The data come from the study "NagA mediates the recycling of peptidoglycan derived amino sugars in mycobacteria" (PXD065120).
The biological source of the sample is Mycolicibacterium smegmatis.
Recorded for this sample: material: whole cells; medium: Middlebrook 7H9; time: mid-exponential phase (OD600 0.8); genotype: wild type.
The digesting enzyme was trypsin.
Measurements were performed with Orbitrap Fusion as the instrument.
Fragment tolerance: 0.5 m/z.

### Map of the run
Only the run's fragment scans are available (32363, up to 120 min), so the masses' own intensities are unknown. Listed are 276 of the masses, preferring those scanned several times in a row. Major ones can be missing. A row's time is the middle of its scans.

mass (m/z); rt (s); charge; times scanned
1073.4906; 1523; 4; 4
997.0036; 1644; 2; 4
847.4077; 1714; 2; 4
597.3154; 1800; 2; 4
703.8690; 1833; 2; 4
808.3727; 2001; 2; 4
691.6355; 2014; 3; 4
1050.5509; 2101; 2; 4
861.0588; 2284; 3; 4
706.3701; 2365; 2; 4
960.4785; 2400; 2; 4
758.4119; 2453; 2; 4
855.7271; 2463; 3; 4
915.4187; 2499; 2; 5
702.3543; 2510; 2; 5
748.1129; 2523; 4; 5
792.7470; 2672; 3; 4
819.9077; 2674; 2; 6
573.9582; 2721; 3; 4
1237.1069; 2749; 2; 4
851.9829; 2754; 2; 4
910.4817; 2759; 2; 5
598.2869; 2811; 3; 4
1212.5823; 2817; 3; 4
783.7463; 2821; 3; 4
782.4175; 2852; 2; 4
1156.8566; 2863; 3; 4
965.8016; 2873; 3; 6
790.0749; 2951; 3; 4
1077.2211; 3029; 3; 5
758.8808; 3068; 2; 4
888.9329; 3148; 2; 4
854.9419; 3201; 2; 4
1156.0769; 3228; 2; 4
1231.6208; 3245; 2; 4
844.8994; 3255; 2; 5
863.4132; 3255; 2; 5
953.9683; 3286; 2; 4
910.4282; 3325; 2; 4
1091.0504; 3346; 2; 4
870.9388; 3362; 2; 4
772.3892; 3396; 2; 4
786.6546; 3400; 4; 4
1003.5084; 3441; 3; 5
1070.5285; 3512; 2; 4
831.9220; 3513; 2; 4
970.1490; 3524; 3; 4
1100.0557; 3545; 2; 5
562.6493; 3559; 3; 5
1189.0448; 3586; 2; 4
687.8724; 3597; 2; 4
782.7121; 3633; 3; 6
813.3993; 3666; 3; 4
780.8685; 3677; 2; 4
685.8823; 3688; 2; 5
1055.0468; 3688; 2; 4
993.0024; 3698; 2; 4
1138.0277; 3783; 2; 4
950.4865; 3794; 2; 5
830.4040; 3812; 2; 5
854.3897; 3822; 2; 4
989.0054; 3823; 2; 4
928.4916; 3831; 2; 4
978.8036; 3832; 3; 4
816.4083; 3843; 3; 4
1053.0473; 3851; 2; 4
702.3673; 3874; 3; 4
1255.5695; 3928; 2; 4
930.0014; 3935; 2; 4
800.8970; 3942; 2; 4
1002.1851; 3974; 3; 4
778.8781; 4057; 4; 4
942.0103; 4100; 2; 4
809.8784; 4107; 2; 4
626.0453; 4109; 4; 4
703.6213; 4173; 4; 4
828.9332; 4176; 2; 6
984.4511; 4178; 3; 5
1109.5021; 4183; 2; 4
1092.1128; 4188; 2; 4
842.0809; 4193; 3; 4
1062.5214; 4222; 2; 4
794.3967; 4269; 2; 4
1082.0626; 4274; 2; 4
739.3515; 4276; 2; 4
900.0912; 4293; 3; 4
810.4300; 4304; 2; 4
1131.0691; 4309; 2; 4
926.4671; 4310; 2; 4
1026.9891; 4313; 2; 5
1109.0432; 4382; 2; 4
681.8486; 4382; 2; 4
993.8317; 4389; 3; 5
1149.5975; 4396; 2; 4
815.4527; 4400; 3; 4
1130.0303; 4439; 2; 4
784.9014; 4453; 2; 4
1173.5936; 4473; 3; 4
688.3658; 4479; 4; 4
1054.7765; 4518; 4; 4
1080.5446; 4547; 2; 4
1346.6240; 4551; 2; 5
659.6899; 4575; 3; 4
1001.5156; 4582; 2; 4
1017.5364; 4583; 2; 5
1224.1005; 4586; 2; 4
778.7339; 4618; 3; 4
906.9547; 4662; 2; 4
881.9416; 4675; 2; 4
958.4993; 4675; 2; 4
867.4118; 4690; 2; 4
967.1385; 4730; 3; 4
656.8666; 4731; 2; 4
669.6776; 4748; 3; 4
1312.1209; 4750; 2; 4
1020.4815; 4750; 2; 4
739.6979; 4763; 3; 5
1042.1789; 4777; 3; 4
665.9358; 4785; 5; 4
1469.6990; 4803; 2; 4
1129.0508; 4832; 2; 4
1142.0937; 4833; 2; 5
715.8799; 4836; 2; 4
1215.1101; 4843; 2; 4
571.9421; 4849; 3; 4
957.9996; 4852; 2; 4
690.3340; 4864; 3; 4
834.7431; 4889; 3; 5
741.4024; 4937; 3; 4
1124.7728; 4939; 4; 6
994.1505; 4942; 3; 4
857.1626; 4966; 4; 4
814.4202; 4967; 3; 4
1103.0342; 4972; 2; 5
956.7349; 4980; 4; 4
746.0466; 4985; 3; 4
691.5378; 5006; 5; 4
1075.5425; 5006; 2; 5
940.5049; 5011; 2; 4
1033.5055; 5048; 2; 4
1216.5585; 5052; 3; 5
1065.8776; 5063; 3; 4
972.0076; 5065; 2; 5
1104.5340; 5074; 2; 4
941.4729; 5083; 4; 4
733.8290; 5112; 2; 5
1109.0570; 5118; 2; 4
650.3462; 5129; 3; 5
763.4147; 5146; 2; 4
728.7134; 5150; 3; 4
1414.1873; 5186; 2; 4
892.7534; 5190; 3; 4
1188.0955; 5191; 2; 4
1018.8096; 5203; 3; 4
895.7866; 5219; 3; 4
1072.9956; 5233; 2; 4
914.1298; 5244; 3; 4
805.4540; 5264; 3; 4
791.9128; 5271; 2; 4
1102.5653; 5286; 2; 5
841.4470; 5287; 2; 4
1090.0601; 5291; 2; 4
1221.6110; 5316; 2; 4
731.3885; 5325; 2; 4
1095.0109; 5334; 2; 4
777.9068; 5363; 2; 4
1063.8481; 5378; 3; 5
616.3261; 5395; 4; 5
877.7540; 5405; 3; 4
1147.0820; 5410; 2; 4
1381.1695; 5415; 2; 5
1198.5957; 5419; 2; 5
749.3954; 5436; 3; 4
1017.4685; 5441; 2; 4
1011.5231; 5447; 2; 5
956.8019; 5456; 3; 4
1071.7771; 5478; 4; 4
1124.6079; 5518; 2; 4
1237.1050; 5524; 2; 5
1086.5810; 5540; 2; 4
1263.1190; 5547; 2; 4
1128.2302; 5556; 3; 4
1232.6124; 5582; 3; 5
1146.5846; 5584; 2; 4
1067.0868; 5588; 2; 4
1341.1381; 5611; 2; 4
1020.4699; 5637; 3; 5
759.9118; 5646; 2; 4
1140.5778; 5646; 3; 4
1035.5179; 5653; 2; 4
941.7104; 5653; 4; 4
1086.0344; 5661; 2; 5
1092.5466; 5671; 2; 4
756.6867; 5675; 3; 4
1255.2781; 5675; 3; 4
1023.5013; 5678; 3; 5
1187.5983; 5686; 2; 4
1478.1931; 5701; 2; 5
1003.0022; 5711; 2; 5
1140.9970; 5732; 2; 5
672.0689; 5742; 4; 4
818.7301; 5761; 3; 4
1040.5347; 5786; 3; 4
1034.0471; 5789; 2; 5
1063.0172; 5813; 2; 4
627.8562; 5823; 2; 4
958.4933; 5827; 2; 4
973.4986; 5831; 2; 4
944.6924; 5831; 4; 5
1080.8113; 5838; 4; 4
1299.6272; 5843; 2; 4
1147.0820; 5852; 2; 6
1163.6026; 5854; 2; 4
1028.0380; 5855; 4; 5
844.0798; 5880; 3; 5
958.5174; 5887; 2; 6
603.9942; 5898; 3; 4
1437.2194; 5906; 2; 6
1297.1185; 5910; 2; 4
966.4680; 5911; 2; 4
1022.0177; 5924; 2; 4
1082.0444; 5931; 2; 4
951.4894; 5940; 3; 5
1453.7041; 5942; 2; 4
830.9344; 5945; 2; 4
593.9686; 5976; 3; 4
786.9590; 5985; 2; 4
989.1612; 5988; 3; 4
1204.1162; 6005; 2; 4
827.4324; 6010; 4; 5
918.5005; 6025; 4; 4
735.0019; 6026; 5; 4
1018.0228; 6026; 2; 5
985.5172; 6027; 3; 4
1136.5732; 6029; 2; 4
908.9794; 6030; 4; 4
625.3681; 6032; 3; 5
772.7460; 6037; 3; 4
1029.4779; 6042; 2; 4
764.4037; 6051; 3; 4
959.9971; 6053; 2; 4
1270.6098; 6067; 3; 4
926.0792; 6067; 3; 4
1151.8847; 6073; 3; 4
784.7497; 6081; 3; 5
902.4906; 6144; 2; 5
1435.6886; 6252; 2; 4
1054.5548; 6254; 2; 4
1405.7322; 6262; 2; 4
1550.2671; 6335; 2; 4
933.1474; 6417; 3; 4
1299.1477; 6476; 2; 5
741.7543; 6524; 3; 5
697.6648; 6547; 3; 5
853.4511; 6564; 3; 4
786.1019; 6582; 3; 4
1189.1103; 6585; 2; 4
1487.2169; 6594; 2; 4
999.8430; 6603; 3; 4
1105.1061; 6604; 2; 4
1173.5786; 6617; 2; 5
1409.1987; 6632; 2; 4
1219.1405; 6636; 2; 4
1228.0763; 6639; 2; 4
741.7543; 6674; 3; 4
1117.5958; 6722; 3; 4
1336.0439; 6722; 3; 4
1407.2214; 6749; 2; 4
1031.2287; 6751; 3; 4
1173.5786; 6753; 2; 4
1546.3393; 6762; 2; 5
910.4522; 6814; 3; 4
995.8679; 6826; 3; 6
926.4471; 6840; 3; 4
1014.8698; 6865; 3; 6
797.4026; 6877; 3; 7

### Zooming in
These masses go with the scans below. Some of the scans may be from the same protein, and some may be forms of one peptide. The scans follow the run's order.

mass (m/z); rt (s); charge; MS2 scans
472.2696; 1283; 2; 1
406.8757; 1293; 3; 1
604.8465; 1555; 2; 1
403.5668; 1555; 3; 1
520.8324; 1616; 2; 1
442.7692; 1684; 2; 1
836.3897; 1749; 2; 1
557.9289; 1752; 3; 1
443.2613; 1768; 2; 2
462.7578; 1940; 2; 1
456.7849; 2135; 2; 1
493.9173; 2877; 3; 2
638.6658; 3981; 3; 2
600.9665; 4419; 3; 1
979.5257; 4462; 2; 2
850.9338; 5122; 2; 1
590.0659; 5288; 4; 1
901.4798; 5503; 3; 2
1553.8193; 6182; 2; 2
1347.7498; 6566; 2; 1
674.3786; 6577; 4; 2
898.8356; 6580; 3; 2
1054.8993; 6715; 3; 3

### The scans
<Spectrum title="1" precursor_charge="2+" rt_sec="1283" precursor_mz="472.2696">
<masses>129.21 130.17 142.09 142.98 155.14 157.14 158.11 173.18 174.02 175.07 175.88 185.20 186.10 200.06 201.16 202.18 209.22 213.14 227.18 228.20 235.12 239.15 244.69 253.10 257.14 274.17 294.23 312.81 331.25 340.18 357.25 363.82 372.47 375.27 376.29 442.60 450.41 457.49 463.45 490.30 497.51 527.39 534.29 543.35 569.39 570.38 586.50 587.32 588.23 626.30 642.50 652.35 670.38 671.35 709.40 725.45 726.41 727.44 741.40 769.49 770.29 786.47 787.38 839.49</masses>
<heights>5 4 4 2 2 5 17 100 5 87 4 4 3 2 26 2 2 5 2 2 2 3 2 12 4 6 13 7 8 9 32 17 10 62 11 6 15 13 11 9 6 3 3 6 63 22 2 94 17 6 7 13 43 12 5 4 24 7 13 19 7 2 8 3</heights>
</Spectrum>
Identified fragments:
ion	m/z
y1 +R	175.07
y2 +V	274.17
y3 +T	375.27
y4 +D	490.30
y5 +P	587.32
y5²⁺	294.23
y6²⁺ +R	372.47
b2 +SL	201.16
b3 +R	357.25
b5 +PD	569.39
b6 +T	670.38
b7 +V	769.49
y1-H2O	157.14
y1-NH3	158.11
y2-NH3	257.14
y6-H2O	725.45
y6-NH3	726.41
y7-NH3	839.49
b3-NH3	340.18
b6-H2O	652.35
a2	173.18
precursor-H2O²⁺	463.45
y3 isotope	376.29
b5 isotope	570.38
y5 isotope	588.23
b6 isotope	671.35
y6-NH3 isotope	727.44
b7 isotope	770.29
Likeliest peptide: SLRPDTVR [high, 99%]
Protein: 4,4'-diaponeurosporenoate glycosyltransferase (MSMEG_1097, A0QRF4)

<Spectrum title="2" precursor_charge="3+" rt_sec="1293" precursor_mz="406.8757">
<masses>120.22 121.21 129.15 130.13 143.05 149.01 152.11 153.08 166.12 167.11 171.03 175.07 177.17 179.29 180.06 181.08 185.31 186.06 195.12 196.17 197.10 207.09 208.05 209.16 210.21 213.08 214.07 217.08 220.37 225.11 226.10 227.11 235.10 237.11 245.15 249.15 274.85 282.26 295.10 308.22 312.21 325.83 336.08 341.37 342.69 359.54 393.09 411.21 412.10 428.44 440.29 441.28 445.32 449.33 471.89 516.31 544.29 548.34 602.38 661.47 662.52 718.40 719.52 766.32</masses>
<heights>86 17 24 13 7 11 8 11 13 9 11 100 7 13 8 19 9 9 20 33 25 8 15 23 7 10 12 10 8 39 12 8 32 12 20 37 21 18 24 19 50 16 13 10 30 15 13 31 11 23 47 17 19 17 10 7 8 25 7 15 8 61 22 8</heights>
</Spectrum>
Identified fragments:
ion	m/z
y1 +R	175.07
y2 +H	312.21
y3 +V	411.21
y4 +H	548.34
y4²⁺	274.85
y5 +L	661.47
y6 +G	718.40
y7²⁺ +H	428.44
y8²⁺ +S	471.89
y2-NH3	295.10
b8-H2O²⁺	445.32
a2	249.15
b6²⁺ or a3	336.08
immonium F	120.22
y3 isotope	412.10
y5 isotope	662.52
y6 isotope	719.52
Likeliest peptide: FESHGLHVHR [high, 99%]
Protein: 4,4'-diaponeurosporenoate glycosyltransferase (MSMEG_1097, A0QRF4)

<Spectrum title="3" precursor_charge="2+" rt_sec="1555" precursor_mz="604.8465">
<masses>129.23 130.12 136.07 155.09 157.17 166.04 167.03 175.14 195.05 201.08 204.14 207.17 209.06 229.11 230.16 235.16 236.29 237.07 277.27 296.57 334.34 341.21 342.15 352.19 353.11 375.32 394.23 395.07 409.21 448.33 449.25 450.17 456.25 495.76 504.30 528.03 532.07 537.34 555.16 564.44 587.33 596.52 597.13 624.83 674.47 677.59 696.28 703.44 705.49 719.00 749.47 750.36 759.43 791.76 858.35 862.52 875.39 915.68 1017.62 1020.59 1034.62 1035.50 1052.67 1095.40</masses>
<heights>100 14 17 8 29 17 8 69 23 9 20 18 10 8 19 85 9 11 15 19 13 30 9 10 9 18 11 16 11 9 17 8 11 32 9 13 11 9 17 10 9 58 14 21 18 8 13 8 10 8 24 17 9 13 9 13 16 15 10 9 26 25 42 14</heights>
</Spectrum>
Identified fragments:
ion	m/z
y1 +R	175.14
y4 +TLD	504.30
y7 +AAI	759.43
y8 +V	858.35
y9 +G	915.68
y10 +H	1052.67
b7	705.49
b10 +TLD	1034.62
y1-H2O	157.17
b2-NH3	277.27
b3-NH3	334.34
b10-NH3	1017.62
a1	129.23
a7	677.59
Likeliest peptide: RHGVAAITLDR [high, 99%]
Protein: Aminotransferase class IV (dat, I7GEU9)

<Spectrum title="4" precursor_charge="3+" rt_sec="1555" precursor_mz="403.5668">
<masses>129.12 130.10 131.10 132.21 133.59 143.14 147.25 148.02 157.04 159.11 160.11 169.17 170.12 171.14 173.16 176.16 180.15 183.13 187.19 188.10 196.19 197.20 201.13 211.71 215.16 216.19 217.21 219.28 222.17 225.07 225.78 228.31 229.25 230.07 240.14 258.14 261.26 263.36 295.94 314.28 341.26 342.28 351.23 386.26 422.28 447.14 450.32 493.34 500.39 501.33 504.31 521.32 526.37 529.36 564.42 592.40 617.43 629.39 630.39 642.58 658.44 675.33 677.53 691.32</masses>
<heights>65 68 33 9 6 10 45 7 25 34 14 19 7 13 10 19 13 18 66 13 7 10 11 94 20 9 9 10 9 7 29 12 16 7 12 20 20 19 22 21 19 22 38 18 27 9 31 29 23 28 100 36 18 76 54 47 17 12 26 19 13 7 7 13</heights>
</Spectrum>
Identified fragments:
ion	m/z
y4	504.31
y5 +I	617.43
b3 +RHG	351.23
b3²⁺	176.16
b4 +V	450.32
b4²⁺	225.78
b5 +A	521.32
b5²⁺	261.26
b6 +A	592.40
y3-NH3	386.26
a1	129.12
a4	422.28
Likeliest peptide: RHGVAAITLDR [high, 99%]
Protein: Aminotransferase class IV (dat, I7GEU9)

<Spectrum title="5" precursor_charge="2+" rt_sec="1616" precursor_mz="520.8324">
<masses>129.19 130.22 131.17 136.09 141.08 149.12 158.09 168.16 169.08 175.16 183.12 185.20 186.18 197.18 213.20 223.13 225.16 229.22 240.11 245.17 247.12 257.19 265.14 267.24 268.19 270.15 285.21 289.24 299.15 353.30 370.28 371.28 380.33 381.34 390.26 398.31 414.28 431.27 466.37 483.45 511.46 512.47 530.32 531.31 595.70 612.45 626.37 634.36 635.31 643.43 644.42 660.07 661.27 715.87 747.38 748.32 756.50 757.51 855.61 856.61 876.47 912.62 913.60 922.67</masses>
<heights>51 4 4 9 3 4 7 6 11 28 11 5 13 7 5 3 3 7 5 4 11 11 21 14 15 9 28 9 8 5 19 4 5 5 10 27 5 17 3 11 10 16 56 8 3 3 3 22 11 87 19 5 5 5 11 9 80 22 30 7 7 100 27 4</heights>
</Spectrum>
Identified fragments:
ion	m/z
y1 +R	175.16
y4 +NAA	431.27
y5 +V	530.32
y6 +I	643.43
y7 +I	756.50
y8 +V	855.61
y9 +G	912.62
b2 +KG	186.18
b3 +V	285.21
b4 +I	398.31
b5 +I	511.46
y2-NH3	229.22
y3-H2O	299.15
y4-NH3	414.28
y6-NH3	626.37
b2-H2O	168.16
b2-NH3	169.08
b3-H2O	267.24
b3-NH3	268.19
b4-H2O	380.33
b4-NH3	381.34
a3	257.19
a4	370.28
a5	483.45
y5 isotope	531.31
y6 isotope	644.42
y7 isotope	757.51
y8 isotope	856.61
y9 isotope	913.60
Likeliest peptide: KGVIIVNAAR [high, 99%]
Protein: D-3-phosphoglycerate dehydrogenase (serA, I7FJ29)

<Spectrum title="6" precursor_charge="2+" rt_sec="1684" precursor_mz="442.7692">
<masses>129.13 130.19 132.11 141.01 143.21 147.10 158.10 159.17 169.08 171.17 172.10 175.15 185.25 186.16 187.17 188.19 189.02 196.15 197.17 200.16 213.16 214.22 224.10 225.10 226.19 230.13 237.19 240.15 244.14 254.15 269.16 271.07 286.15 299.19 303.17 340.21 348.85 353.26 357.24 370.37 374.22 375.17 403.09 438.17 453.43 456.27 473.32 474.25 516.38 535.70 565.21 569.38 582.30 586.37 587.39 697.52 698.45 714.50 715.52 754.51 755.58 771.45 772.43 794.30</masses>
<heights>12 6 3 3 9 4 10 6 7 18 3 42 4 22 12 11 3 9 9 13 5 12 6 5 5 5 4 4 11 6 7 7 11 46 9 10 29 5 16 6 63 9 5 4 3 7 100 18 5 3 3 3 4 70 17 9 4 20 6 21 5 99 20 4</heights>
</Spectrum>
Identified fragments:
ion	m/z
y1 +R	175.15
y2 +Q	303.17
y3 +A	374.22
y4 +V	473.32
y4²⁺	237.19
y5 +L	586.37
y6 +Q	714.50
y7 +G	771.45
b2 +IG	171.17
b3 +Q	299.19
b6 +LVA	582.30
y1-NH3	158.10
y2-NH3	286.15
y3-NH3	357.24
y4-NH3	456.27
y5-NH3	569.38
a2	143.21
y3 isotope	375.17
y4 isotope	474.25
y5 isotope	587.39
y6 isotope	715.52
y7 isotope	772.43
Likeliest peptide: IGQLVAQR [high, 99%]
Protein: D-3-phosphoglycerate dehydrogenase (serA, I7FJ29)

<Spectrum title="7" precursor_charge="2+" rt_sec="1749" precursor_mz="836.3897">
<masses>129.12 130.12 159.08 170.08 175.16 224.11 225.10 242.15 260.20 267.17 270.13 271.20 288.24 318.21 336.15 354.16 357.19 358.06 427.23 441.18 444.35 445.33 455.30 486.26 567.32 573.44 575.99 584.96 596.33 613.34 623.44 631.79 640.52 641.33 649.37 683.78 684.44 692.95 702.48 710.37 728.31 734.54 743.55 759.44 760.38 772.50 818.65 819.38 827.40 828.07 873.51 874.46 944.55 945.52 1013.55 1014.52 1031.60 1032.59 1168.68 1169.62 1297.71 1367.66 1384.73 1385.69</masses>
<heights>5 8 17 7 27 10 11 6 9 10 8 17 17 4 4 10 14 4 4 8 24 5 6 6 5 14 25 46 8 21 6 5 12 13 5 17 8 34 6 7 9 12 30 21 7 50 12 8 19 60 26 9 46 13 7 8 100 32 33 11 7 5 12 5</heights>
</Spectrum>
Identified fragments:
ion	m/z
y1 +R	175.16
y4 +GVL	444.35
y5 +E	573.44
y6 +E	702.48
y7 +G	759.44
y8 +N	873.51
y9 +A	944.55
y10 +S	1031.60
y11 +H	1168.68
y11²⁺	584.96
y12 +E	1297.71
y12²⁺	649.37
y13 +S	1384.73
y14²⁺ +T	743.55
b5	641.33
b6 +S	728.31
y4-NH3	427.23
y6-H2O	684.44
y10-H2O	1013.55
y10-NH3	1014.52
y11-H2O²⁺	575.99
y12-H2O²⁺	640.52
y14-H2O²⁺	734.54
b2-H2O	270.13
b3-H2O	357.19
b4-H2O	486.26
b5-H2O	623.44
b6-H2O	710.37
a2	260.20
a5	613.34
y2-NH3 or b2-NH3	271.20
b2 or y2	288.24
y13²⁺ or b13²⁺	692.95
precursor-H2O²⁺	827.40
b3-H2O isotope	358.06
y4 isotope	445.33
y7 isotope	760.38
y8 isotope	874.46
y9 isotope	945.52
y10 isotope	1032.59
y11 isotope	1169.62
y13 isotope	1385.69
Likeliest peptide: WTSEHSANGEEGVLR [high, 99%]
Protein: Aminotransferase class IV (dat, I7GEU9)

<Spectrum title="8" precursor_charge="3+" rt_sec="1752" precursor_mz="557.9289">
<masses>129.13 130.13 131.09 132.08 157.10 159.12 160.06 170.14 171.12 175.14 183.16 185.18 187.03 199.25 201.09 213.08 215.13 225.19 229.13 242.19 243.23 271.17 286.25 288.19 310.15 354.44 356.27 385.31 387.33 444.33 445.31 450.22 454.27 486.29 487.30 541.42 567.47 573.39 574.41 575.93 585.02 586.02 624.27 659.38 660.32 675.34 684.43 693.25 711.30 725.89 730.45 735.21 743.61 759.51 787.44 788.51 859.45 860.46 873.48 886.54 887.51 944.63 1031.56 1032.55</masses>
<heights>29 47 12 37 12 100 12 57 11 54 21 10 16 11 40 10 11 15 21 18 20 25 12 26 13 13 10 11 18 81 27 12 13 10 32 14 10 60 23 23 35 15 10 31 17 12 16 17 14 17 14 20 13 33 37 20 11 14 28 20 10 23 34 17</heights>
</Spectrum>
Same neutral mass as scan 7, in a different charge state and at about the same time. The peaks in common include scan 7's y4, y5, y7, y8, y9, y10, y11²⁺ and y14²⁺.
Identified fragments:
ion	m/z
y1 +R	175.14
y3 +VL	387.33
y4 +G	444.33
y5 +E	573.39
y7 +GE	759.51
y8 +N	873.48
y9 +A	944.63
y10 +S	1031.56
y11²⁺ +H	585.02
y14²⁺ +TSE	743.61
b10-H2O²⁺	541.42
b2 or y2	288.19
y13²⁺ or b13²⁺	693.25
immonium W	159.12
y4 isotope	445.31
y5 isotope	574.41
y10 isotope	1032.55
Likeliest peptide: WTSEHSANGEEGVLR [high, 99%]
Protein: Aminotransferase class IV (dat, I7GEU9)

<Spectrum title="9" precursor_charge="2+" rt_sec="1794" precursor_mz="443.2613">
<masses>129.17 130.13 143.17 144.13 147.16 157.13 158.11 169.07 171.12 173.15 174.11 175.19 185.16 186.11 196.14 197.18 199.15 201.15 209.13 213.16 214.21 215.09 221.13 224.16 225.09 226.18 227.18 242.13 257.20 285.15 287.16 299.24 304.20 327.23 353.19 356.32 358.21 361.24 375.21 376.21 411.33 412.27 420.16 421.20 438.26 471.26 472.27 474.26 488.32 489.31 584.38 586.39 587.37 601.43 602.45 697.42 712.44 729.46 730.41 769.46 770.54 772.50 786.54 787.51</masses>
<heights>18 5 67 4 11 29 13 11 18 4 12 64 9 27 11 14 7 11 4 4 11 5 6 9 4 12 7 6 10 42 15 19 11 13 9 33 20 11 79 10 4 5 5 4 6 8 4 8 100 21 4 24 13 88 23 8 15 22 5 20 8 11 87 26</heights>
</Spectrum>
Compared with scan 6, the neutral mass is about 0.98 Da heavier. Recurring here: that scan's b2, b3 and y1.
Identified fragments:
ion	m/z
y1 +R	175.19
y2 +Q(deam)	304.20
y3 +A	375.21
y4 +V	474.26
y5 +L	587.37
y7 +GQ	772.50
b2 +IG	171.12
b3 +Q	299.24
b4 +L	412.27
y1-H2O	157.13
y2-NH3	287.16
y6-H2O	697.42
a2	143.17
y3-NH3 or y6²⁺	358.21
y3 isotope	376.21
Likeliest peptide: IGQLVAQ(deam)R [high, 99%]
Protein: D-3-phosphoglycerate dehydrogenase (serA, I7FJ29)

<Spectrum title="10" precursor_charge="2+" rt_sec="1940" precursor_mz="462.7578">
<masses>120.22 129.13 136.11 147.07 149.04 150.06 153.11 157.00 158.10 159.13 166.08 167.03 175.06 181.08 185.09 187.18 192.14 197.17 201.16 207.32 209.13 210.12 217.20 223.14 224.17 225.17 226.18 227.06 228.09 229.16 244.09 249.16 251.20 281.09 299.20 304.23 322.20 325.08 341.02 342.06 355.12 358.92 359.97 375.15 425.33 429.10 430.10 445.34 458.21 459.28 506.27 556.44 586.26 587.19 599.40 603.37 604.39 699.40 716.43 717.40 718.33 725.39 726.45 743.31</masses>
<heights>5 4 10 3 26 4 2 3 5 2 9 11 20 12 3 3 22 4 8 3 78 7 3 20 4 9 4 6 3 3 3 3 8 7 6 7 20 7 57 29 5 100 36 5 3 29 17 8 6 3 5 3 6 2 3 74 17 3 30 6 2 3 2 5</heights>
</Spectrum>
Identified fragments:
ion	m/z
y1 +R	175.06
y3 +SL	375.15
y4 +M	506.27
y5 +P	603.37
y6 +L	716.43
y6²⁺	358.92
b2 +AH	209.13
b3 +L	322.20
y1-NH3	158.10
y6-NH3	699.40
b3-H2O	304.23
a2	181.08
y5 isotope	604.39
y6 isotope	717.40
Likeliest peptide: AHLPMSLR [high, 99%]
Protein: 4,4'-diaponeurosporenoate glycosyltransferase (MSMEG_1097, A0QRF4)

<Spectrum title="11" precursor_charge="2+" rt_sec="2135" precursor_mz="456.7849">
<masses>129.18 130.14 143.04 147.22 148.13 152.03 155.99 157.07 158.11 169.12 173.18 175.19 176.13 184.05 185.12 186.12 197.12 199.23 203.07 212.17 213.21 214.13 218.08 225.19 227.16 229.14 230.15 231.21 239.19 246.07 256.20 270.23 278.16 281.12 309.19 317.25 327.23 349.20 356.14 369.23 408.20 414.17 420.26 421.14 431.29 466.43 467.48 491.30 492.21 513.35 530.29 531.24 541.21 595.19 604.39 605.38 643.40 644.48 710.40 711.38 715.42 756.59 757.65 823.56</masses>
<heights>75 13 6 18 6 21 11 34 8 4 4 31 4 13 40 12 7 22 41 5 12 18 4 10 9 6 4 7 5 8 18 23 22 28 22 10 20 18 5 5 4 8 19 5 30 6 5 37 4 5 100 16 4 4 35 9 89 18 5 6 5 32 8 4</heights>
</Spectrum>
Compared with scan 5, this peptide measures about 128.10 Da lighter. The peaks in common include that scan's y1, y4, y5, y6 and y7. Moved by the same mass: scan 5's b3 to 157.07 (b2 here), b4 to 270.23 (b3 here).
Identified fragments:
ion	m/z
y1 +R	175.19
y2 +A	246.07
y3 +A	317.25
y4 +N	431.29
y5 +V	530.29
y6 +I	643.40
y7 +I	756.59
b2 +GV	157.07
b3 +I	270.23
y2-NH3	229.14
y5-NH3	513.35
a2	129.18
y5 isotope	531.24
y6 isotope	644.48
y7 isotope	757.65
Likeliest peptide: GVIIVNAAR [high, 99%]
Protein: D-3-phosphoglycerate dehydrogenase (serA, I7FJ29)

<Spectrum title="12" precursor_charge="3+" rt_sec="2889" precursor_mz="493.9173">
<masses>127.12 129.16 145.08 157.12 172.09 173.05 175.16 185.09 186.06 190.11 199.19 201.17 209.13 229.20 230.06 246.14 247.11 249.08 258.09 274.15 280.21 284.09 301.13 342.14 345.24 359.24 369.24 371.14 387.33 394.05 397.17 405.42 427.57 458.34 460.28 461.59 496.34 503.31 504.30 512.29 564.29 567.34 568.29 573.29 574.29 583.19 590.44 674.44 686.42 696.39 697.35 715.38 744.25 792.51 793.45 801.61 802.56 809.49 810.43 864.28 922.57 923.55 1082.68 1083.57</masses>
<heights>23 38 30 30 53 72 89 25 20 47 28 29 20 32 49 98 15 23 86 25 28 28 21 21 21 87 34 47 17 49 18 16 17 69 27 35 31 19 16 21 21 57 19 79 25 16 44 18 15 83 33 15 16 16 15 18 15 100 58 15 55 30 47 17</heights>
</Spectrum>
Identified fragments:
ion	m/z
y1 +R	175.16
y2 +A	246.14
y3 +L	359.24
y4 +H	496.34
y5 +A	567.34
y6 +E	696.39
y7 +L	809.49
y7²⁺	405.42
y8 +L	922.57
y8²⁺	461.59
y9 +C(cam)	1082.68
y10²⁺ +P	590.44
y10³⁺	394.05
b2 +DG	173.05
b3 +Q	301.13
y1-H2O	157.12
b3-NH3	284.09
a2	145.08
y5 isotope	568.29
y6 isotope	697.35
y7 isotope	810.43
y8 isotope	923.55
y9 isotope	1083.57
Likeliest peptide: DGQPC(cam)LLEAHLAR [high, 99%]
Protein: Aminotransferase class IV (dat, I7GEU9)

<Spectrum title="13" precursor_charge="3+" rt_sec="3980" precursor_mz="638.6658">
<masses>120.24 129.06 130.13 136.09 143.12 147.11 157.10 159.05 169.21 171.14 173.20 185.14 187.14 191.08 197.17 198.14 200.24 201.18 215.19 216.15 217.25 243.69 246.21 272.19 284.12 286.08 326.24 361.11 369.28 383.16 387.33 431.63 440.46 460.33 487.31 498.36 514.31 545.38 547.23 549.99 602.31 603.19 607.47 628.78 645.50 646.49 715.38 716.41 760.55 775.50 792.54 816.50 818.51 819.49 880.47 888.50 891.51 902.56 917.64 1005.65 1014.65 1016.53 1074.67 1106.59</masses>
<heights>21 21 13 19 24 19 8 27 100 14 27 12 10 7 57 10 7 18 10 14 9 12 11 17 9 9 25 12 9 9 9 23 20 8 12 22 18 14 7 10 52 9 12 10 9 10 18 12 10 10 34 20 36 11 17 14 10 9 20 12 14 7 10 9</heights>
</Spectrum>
Identified fragments:
ion	m/z
y3 +ADR	361.11
y5 +AL	545.38
y6 +G	602.31
y7 +I	715.38
y8 +T	816.50
b10	880.47
b12²⁺ +FA	549.99
y1-H2O	157.10
y2-H2O	272.19
y10-H2O	1016.53
b2-NH3	197.17
b4-NH3	383.16
b6 or b11²⁺	514.31
immonium F	120.24
y6 isotope	603.19
Likeliest peptide: GREGGGPPTAFATIGALADR [fairly high, 90%]
Protein: Aminotransferase class IV (dat, I7GEU9)

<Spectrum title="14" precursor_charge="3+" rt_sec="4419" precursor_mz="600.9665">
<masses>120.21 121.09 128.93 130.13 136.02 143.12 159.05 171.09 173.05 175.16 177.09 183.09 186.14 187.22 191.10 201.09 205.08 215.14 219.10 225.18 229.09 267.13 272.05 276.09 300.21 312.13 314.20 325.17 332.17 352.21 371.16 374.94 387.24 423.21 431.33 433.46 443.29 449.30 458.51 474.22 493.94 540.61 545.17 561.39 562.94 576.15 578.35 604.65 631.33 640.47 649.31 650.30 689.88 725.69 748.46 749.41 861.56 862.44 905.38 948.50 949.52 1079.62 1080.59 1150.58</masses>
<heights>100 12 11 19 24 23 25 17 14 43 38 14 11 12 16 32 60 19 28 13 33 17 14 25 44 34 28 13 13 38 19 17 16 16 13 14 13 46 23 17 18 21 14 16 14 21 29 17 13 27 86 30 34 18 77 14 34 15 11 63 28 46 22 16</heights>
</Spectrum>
Identified fragments:
ion	m/z
y1 +R	175.16
y2 +H	312.13
y3 +H	449.30
y3²⁺	225.18
y4 +E	578.35
y5 +A	649.31
y5²⁺	325.17
y6 +V	748.46
y6²⁺	374.94
y7 +L	861.56
y8 +S	948.50
y9 +M	1079.62
y9²⁺	540.61
y10 +A	1150.58
y10²⁺	576.15
y11²⁺ +E	640.47
y12²⁺ +V	689.88
y13²⁺ +A	725.69
b2 +FG	205.08
b3 +F	352.21
b4 +A	423.21
b2-H2O	187.22
a2	177.09
y7²⁺ or y3-H2O	431.33
y5-H2O or y11-H2O²⁺	631.33
immonium F	120.21
y5 isotope	650.30
y6 isotope	749.41
y7 isotope	862.44
y8 isotope	949.52
y9 isotope	1080.59
Likeliest peptide: FGFAVEAMSLVAEHHR [high, 99%]
Protein: Riboflavin biosynthesis protein (ribF, I7FJY0)

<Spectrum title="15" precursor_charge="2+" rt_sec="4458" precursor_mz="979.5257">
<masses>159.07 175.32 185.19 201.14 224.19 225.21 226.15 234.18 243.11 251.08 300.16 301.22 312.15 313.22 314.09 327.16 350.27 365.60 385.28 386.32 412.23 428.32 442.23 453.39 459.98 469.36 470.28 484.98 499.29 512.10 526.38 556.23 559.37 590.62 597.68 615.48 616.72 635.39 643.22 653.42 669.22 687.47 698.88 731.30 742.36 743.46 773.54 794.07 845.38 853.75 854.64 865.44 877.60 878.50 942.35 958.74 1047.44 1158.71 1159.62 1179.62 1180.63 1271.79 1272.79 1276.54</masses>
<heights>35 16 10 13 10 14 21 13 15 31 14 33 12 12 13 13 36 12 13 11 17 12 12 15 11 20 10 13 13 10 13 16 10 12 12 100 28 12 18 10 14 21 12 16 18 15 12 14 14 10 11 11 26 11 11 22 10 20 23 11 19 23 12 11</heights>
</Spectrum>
Identified fragments:
ion	m/z
y6	615.48
y8 +DD	845.38
y9 +L	958.74
y11 +SL	1158.71
y12 +I	1271.79
b2 +SA	159.07
b8	687.47
y3-H2O	301.22
b5-H2O	428.32
b6-H2O	499.29
b7-H2O	556.23
y12 isotope	1272.79
Likeliest peptide: SAATDAGLISLLDDPKATAK [fairly high, 90%]
Protein: Tryptophan--tRNA ligase (trpS, A0QSZ6)

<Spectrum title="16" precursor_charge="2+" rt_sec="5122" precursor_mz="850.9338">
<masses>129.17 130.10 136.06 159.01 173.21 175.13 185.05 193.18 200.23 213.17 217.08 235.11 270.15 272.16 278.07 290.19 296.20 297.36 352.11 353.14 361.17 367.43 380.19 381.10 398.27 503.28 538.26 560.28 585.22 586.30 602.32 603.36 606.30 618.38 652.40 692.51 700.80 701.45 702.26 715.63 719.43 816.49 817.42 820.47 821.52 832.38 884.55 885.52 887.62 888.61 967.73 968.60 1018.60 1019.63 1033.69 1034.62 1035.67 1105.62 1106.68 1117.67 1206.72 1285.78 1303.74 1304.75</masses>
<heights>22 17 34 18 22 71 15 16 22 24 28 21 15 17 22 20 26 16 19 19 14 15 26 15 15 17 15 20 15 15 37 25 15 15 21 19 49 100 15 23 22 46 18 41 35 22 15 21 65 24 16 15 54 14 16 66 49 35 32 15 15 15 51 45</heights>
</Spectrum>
Against scan 13, the neutral mass is about 213.12 Da lighter. Shared peaks include that scan's y3, y6 and y8.
Identified fragments:
ion	m/z
y1 +R	175.13
y2 +D	290.19
y3 +A	361.17
y6 +GAL	602.32
y8 +TI	816.49
y9 +A	887.62
y10 +F	1034.62
y11 +A	1105.62
y12 +T	1206.72
y13 +P	1303.74
y13²⁺	652.40
y14²⁺ +P	700.80
b5	398.27
b10	885.52
y2-H2O	272.16
b5-H2O	380.19
a2	159.01
y8 isotope	817.42
y9 isotope	888.61
y10 isotope	1035.67
y13 isotope	1304.75
Likeliest peptide: EGGGPPTAFATIGALADR [high, 99%]
Protein: Aminotransferase class IV (dat, I7GEU9)

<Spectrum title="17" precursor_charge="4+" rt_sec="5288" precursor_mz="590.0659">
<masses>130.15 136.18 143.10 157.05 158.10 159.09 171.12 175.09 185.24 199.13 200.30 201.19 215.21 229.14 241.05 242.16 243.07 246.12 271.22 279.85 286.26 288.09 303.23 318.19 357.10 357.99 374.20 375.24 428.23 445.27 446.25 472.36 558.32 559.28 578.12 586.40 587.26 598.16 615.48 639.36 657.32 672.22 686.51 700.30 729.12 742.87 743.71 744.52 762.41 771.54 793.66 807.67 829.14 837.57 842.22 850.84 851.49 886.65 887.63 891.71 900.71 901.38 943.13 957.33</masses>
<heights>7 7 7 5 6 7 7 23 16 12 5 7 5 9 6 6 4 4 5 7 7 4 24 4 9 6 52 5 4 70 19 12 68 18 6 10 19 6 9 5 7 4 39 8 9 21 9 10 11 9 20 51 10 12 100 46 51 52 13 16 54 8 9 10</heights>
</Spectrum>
Identified fragments:
ion	m/z
y1 +R	175.09
y2 +A	246.12
y3 +G	303.23
y4 +A	374.20
y5 +A	445.27
y6 +L	558.32
y6²⁺	279.85
y7 +V	657.32
y8 +S	744.52
b4	472.36
b5 +D	587.26
b6 +L	700.30
b10²⁺	586.40
b12²⁺ +AE	686.51
b13²⁺ +L	742.87
b14²⁺ +E	807.67
b15²⁺ +S	850.84
b16²⁺ +V	900.71
b17²⁺ +L	957.33
y1-H2O	157.05
y1-NH3	158.10
y2-NH3	229.14
y5-NH3	428.23
y7-H2O	639.36
b2-NH3	241.05
b3 or y4-NH3	357.10
y4 isotope	375.24
y5 isotope	446.25
y6 isotope	559.28
Likeliest peptide: TRVDDLLSDRAELESVLAAGAR [high, 99%]
Protein: Tryptophan--tRNA ligase (trpS, A0QSZ6)

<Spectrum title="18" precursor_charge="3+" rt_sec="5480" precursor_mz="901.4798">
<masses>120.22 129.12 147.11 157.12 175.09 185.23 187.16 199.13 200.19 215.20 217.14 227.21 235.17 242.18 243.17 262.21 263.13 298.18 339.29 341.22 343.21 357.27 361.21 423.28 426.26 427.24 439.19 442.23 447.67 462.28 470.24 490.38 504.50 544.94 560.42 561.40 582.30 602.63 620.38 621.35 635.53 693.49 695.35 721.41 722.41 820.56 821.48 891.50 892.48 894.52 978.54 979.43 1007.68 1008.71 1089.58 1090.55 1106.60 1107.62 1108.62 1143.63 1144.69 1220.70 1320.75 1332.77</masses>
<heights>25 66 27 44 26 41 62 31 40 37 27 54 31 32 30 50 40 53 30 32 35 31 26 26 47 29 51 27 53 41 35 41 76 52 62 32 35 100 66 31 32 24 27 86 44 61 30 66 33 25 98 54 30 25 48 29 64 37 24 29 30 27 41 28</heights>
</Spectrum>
Identified fragments:
ion	m/z
y1 +K	147.11
y2 +D	262.21
y3 +V	361.21
y4 +T	462.28
y6 +GT	620.38
y7 +T	721.41
y8 +V	820.56
y9 +A	891.50
y10 +S	978.54
y11 +Q	1106.60
y13 +TI	1320.75
y24²⁺	1220.70
b5	560.42
b12²⁺	635.53
y1-H2O	129.12
a2	235.17
immonium F	120.22
y6 isotope	621.35
y7 isotope	722.41
y8 isotope	821.48
y9 isotope	892.48
y10 isotope	979.43
Likeliest peptide: FDPEAKPGISNLLTIQSAVTGTTVDK [high, 99%]
Protein: Tryptophan--tRNA ligase (trpS, A0QSZ6)

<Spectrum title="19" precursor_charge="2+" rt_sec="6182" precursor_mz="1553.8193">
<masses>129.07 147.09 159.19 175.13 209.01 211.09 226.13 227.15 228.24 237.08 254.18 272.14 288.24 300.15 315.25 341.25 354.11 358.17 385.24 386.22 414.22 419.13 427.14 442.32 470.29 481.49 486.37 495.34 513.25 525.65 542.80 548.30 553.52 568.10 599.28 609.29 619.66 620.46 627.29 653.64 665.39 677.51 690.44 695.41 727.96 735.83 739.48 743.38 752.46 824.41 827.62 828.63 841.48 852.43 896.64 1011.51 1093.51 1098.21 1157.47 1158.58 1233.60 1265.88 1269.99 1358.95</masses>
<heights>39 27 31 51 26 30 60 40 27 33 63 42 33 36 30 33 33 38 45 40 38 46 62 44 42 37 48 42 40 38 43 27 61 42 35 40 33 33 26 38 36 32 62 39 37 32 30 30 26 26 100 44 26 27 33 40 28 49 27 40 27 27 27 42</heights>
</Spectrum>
Identified fragments:
ion	m/z
y1 +R	175.13
y2 +L	288.24
y3 +M	419.13
y6 +ATV	690.44
y11	1157.47
b3 +IGT	272.14
b4 +L	385.24
b10	896.64
b3-H2O	254.18
b8-H2O	665.39
Likeliest peptide: IGTLLGGANVNILAAQLSQDASGDHATVMLR [fairly high, 90%]
Protein: D-3-phosphoglycerate dehydrogenase (serA, I7FJ29)

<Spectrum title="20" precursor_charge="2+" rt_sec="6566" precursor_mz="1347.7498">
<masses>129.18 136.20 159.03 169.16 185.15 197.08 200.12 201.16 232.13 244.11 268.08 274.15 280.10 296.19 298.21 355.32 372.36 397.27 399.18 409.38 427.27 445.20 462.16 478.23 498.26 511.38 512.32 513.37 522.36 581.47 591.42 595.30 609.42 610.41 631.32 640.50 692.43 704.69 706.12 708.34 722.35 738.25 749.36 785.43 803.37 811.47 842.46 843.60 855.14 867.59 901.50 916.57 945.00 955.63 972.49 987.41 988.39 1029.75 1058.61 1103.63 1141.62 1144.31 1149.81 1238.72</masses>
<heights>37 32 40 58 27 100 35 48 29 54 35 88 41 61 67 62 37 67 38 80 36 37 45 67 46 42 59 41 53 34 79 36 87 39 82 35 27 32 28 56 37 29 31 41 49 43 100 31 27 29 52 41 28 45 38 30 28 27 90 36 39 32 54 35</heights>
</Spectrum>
Identified fragments:
ion	m/z
y2 +VR	274.15
y5 +EVE	631.32
y7 +GD	803.37
y8 +L	916.57
y10 +AA	1058.61
y14²⁺	738.25
b2 +SL	201.16
b3 +P	298.21
b4 +V	397.27
b6 +VL	609.42
b6-H2O	591.42
y9 or y19²⁺	987.41
b11 or y22²⁺	1149.81
b6 isotope	610.41
Likeliest peptide: SLPVVLIADKLAESTVAALGDEVEVR [high, 99%]
Protein: D-3-phosphoglycerate dehydrogenase (serA, I7FJ29)

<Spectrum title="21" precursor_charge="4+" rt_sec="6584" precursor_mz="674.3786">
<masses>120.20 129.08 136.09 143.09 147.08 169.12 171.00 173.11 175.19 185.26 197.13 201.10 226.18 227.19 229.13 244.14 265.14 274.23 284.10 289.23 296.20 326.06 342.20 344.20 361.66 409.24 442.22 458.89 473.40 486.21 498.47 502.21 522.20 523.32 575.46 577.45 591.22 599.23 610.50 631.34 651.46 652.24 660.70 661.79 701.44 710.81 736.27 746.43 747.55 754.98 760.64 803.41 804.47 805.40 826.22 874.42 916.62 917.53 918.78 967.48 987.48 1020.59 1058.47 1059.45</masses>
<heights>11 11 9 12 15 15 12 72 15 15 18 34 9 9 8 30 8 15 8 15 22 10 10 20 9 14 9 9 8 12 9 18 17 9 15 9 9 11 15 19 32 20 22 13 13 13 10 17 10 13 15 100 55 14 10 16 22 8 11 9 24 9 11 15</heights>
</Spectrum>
The same neutral mass as scan 20, at another charge and at about the same time. Shared peaks include that scan's b2, y2, y5, y7, y8 and y10.
Identified fragments:
ion	m/z
y1 +R	175.19
y2 +V	274.23
y4 +VE	502.21
y5 +E	631.34
y6 +D	746.43
y7 +G	803.41
y8 +L	916.62
y8²⁺	458.89
y9 +A	987.48
y10 +A	1058.47
b2 +SL	201.10
b11²⁺	575.46
a2	173.11
y6 isotope	747.55
y7 isotope	804.47
y8 isotope	917.53
Likeliest peptide: SLPVVLIADKLAESTVAALGDEVEVR [fairly high, 90%]
Protein: D-3-phosphoglycerate dehydrogenase (serA, I7FJ29)

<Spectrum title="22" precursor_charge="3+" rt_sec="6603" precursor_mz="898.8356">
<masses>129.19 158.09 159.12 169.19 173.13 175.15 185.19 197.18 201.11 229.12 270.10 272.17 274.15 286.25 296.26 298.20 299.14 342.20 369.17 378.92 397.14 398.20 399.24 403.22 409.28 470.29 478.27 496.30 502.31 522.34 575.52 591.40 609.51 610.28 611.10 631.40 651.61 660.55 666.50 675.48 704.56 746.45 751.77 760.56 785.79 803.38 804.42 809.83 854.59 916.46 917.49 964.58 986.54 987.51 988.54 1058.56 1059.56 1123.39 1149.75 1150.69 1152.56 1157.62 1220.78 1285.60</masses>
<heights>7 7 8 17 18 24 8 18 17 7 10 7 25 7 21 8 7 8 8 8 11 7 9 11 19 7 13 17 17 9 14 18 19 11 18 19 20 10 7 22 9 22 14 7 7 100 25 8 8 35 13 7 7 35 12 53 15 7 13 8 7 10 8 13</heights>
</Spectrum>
Same neutral mass as scan 20, in a different charge state. Shared peaks include scan 20's b2, b3, b6, y2, y5, y7, y8 and y10.
Identified fragments:
ion	m/z
y1 +R	175.15
y2 +V	274.15
y3 +E	403.22
y4 +V	502.31
y5 +E	631.40
y6 +D	746.45
y7 +G	803.38
y8 +L	916.46
y9 +A	987.51
y10 +A	1058.56
y11 +V	1157.62
b2 +SL	201.11
b3 +P	298.20
b5 +VV	496.30
b6 +L	609.51
b11²⁺	575.52
b12 +A	1220.78
b12²⁺	611.10
b13²⁺ +E	675.48
b17²⁺	854.59
y1-NH3	158.09
b5-H2O	478.27
b6-H2O	591.40
b7-H2O	704.56
b13-H2O²⁺	666.50
b15-H2O²⁺	760.56
a2	173.13
a3	270.10
a4	369.17
b11 or y22²⁺	1149.75
y7 isotope	804.42
y8 isotope	917.49
y9 isotope	988.54
y10 isotope	1059.56
Likeliest peptide: SLPVVLIADKLAESTVAALGDEVEVR [high, 99%]
Protein: D-3-phosphoglycerate dehydrogenase (serA, I7FJ29)

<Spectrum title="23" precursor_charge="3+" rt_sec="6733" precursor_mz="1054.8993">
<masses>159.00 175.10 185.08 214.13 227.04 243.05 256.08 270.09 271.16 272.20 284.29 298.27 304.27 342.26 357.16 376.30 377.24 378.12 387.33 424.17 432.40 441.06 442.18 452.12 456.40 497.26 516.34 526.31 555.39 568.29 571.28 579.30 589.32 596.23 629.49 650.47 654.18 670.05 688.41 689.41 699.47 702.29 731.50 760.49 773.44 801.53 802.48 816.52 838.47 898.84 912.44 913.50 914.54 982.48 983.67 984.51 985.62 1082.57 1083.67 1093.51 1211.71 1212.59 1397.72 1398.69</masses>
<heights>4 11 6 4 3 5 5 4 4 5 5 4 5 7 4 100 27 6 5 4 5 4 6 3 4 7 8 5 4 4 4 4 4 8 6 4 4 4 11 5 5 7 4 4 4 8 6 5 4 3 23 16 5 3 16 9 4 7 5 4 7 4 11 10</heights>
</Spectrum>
Identified fragments:
ion	m/z
y1 +R	175.10
y3 +LV	387.33
y4 +E	516.34
y5 +L	629.49
y7 +PW	912.44
y8 +A	983.67
y9 +V	1082.57
y10 +E	1211.71
y12 +GE	1397.72
b2 +LA	185.08
b3 +L	298.27
b6 +AGE	555.39
b7 +F	702.29
b8 +V	801.53
a8	773.44
immonium W	159.00
y7 isotope	913.50
y8 isotope	984.51
y9 isotope	1083.67
y10 isotope	1212.59
y12 isotope	1398.69
Likeliest peptide: LALAGEFVPDAVNVGGGVVGEEVAPWLELVR [high, 99%]
Protein: D-3-phosphoglycerate dehydrogenase (serA, I7FJ29)

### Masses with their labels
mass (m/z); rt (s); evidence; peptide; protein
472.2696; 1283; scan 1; SLRPDTVR; 4,4'-diaponeurosporenoate glycosyltransferase (A0QRF4)
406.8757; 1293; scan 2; FESHGLHVHR; 4,4'-diaponeurosporenoate glycosyltransferase (A0QRF4)
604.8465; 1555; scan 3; RHGVAAITLDR; dat
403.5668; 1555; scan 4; RHGVAAITLDR; dat
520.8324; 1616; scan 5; KGVIIVNAAR; serA
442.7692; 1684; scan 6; IGQLVAQR; serA
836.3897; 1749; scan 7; WTSEHSANGEEGVLR; dat
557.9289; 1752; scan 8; WTSEHSANGEEGVLR; dat
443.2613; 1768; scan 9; IGQLVAQ(deam)R; serA
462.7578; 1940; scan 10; AHLPMSLR; 4,4'-diaponeurosporenoate glycosyltransferase (A0QRF4)
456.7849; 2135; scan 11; GVIIVNAAR; serA
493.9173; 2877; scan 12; DGQPC(cam)LLEAHLAR; dat
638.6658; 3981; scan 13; GREGGGPPTAFATIGALADR; dat
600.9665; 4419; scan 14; FGFAVEAMSLVAEHHR; ribF
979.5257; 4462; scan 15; SAATDAGLISLLDDPKATAK; trpS
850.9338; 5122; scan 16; EGGGPPTAFATIGALADR; dat
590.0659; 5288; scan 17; TRVDDLLSDRAELESVLAAGAR; trpS
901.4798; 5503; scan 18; FDPEAKPGISNLLTIQSAVTGTTVDK; trpS
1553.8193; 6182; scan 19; IGTLLGGANVNILAAQLSQDASGDHATVMLR; serA
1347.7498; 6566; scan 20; SLPVVLIADKLAESTVAALGDEVEVR; serA
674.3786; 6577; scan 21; SLPVVLIADKLAESTVAALGDEVEVR; serA
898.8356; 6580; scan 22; SLPVVLIADKLAESTVAALGDEVEVR; serA
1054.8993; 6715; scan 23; LALAGEFVPDAVNVGGGVVGEEVAPWLELVR; serA

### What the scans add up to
- Scans 1, 2 and 10: 3 peptides of 4,4'-diaponeurosporenoate glycosyltransferase (MSMEG_1097, A0QRF4). These scans cover residues 20-27, 87-94 and 178-187 of its 227 residues.
- Scans 3, 4, 7, 8, 12, 13 and 16: 5 peptides of Aminotransferase class IV (dat, I7GEU9). These scans cover residues 38-50, 79-93, 99-118 and 124-134 of its 289 residues.
- Scans 5, 6, 9, 11, 19, 20, 21, 22 and 23: 6 peptides of D-3-phosphoglycerate dehydrogenase (serA, I7FJ29). These scans cover residues 2-27, 152-159, 223-232, 301-331 and 470-500 of its 528 residues.
- Scans 15, 17 and 18: 3 peptides of Tryptophan--tRNA ligase (trpS, A0QSZ6). These scans cover residues 204-223, 238-263 and 293-314 of its 338 residues.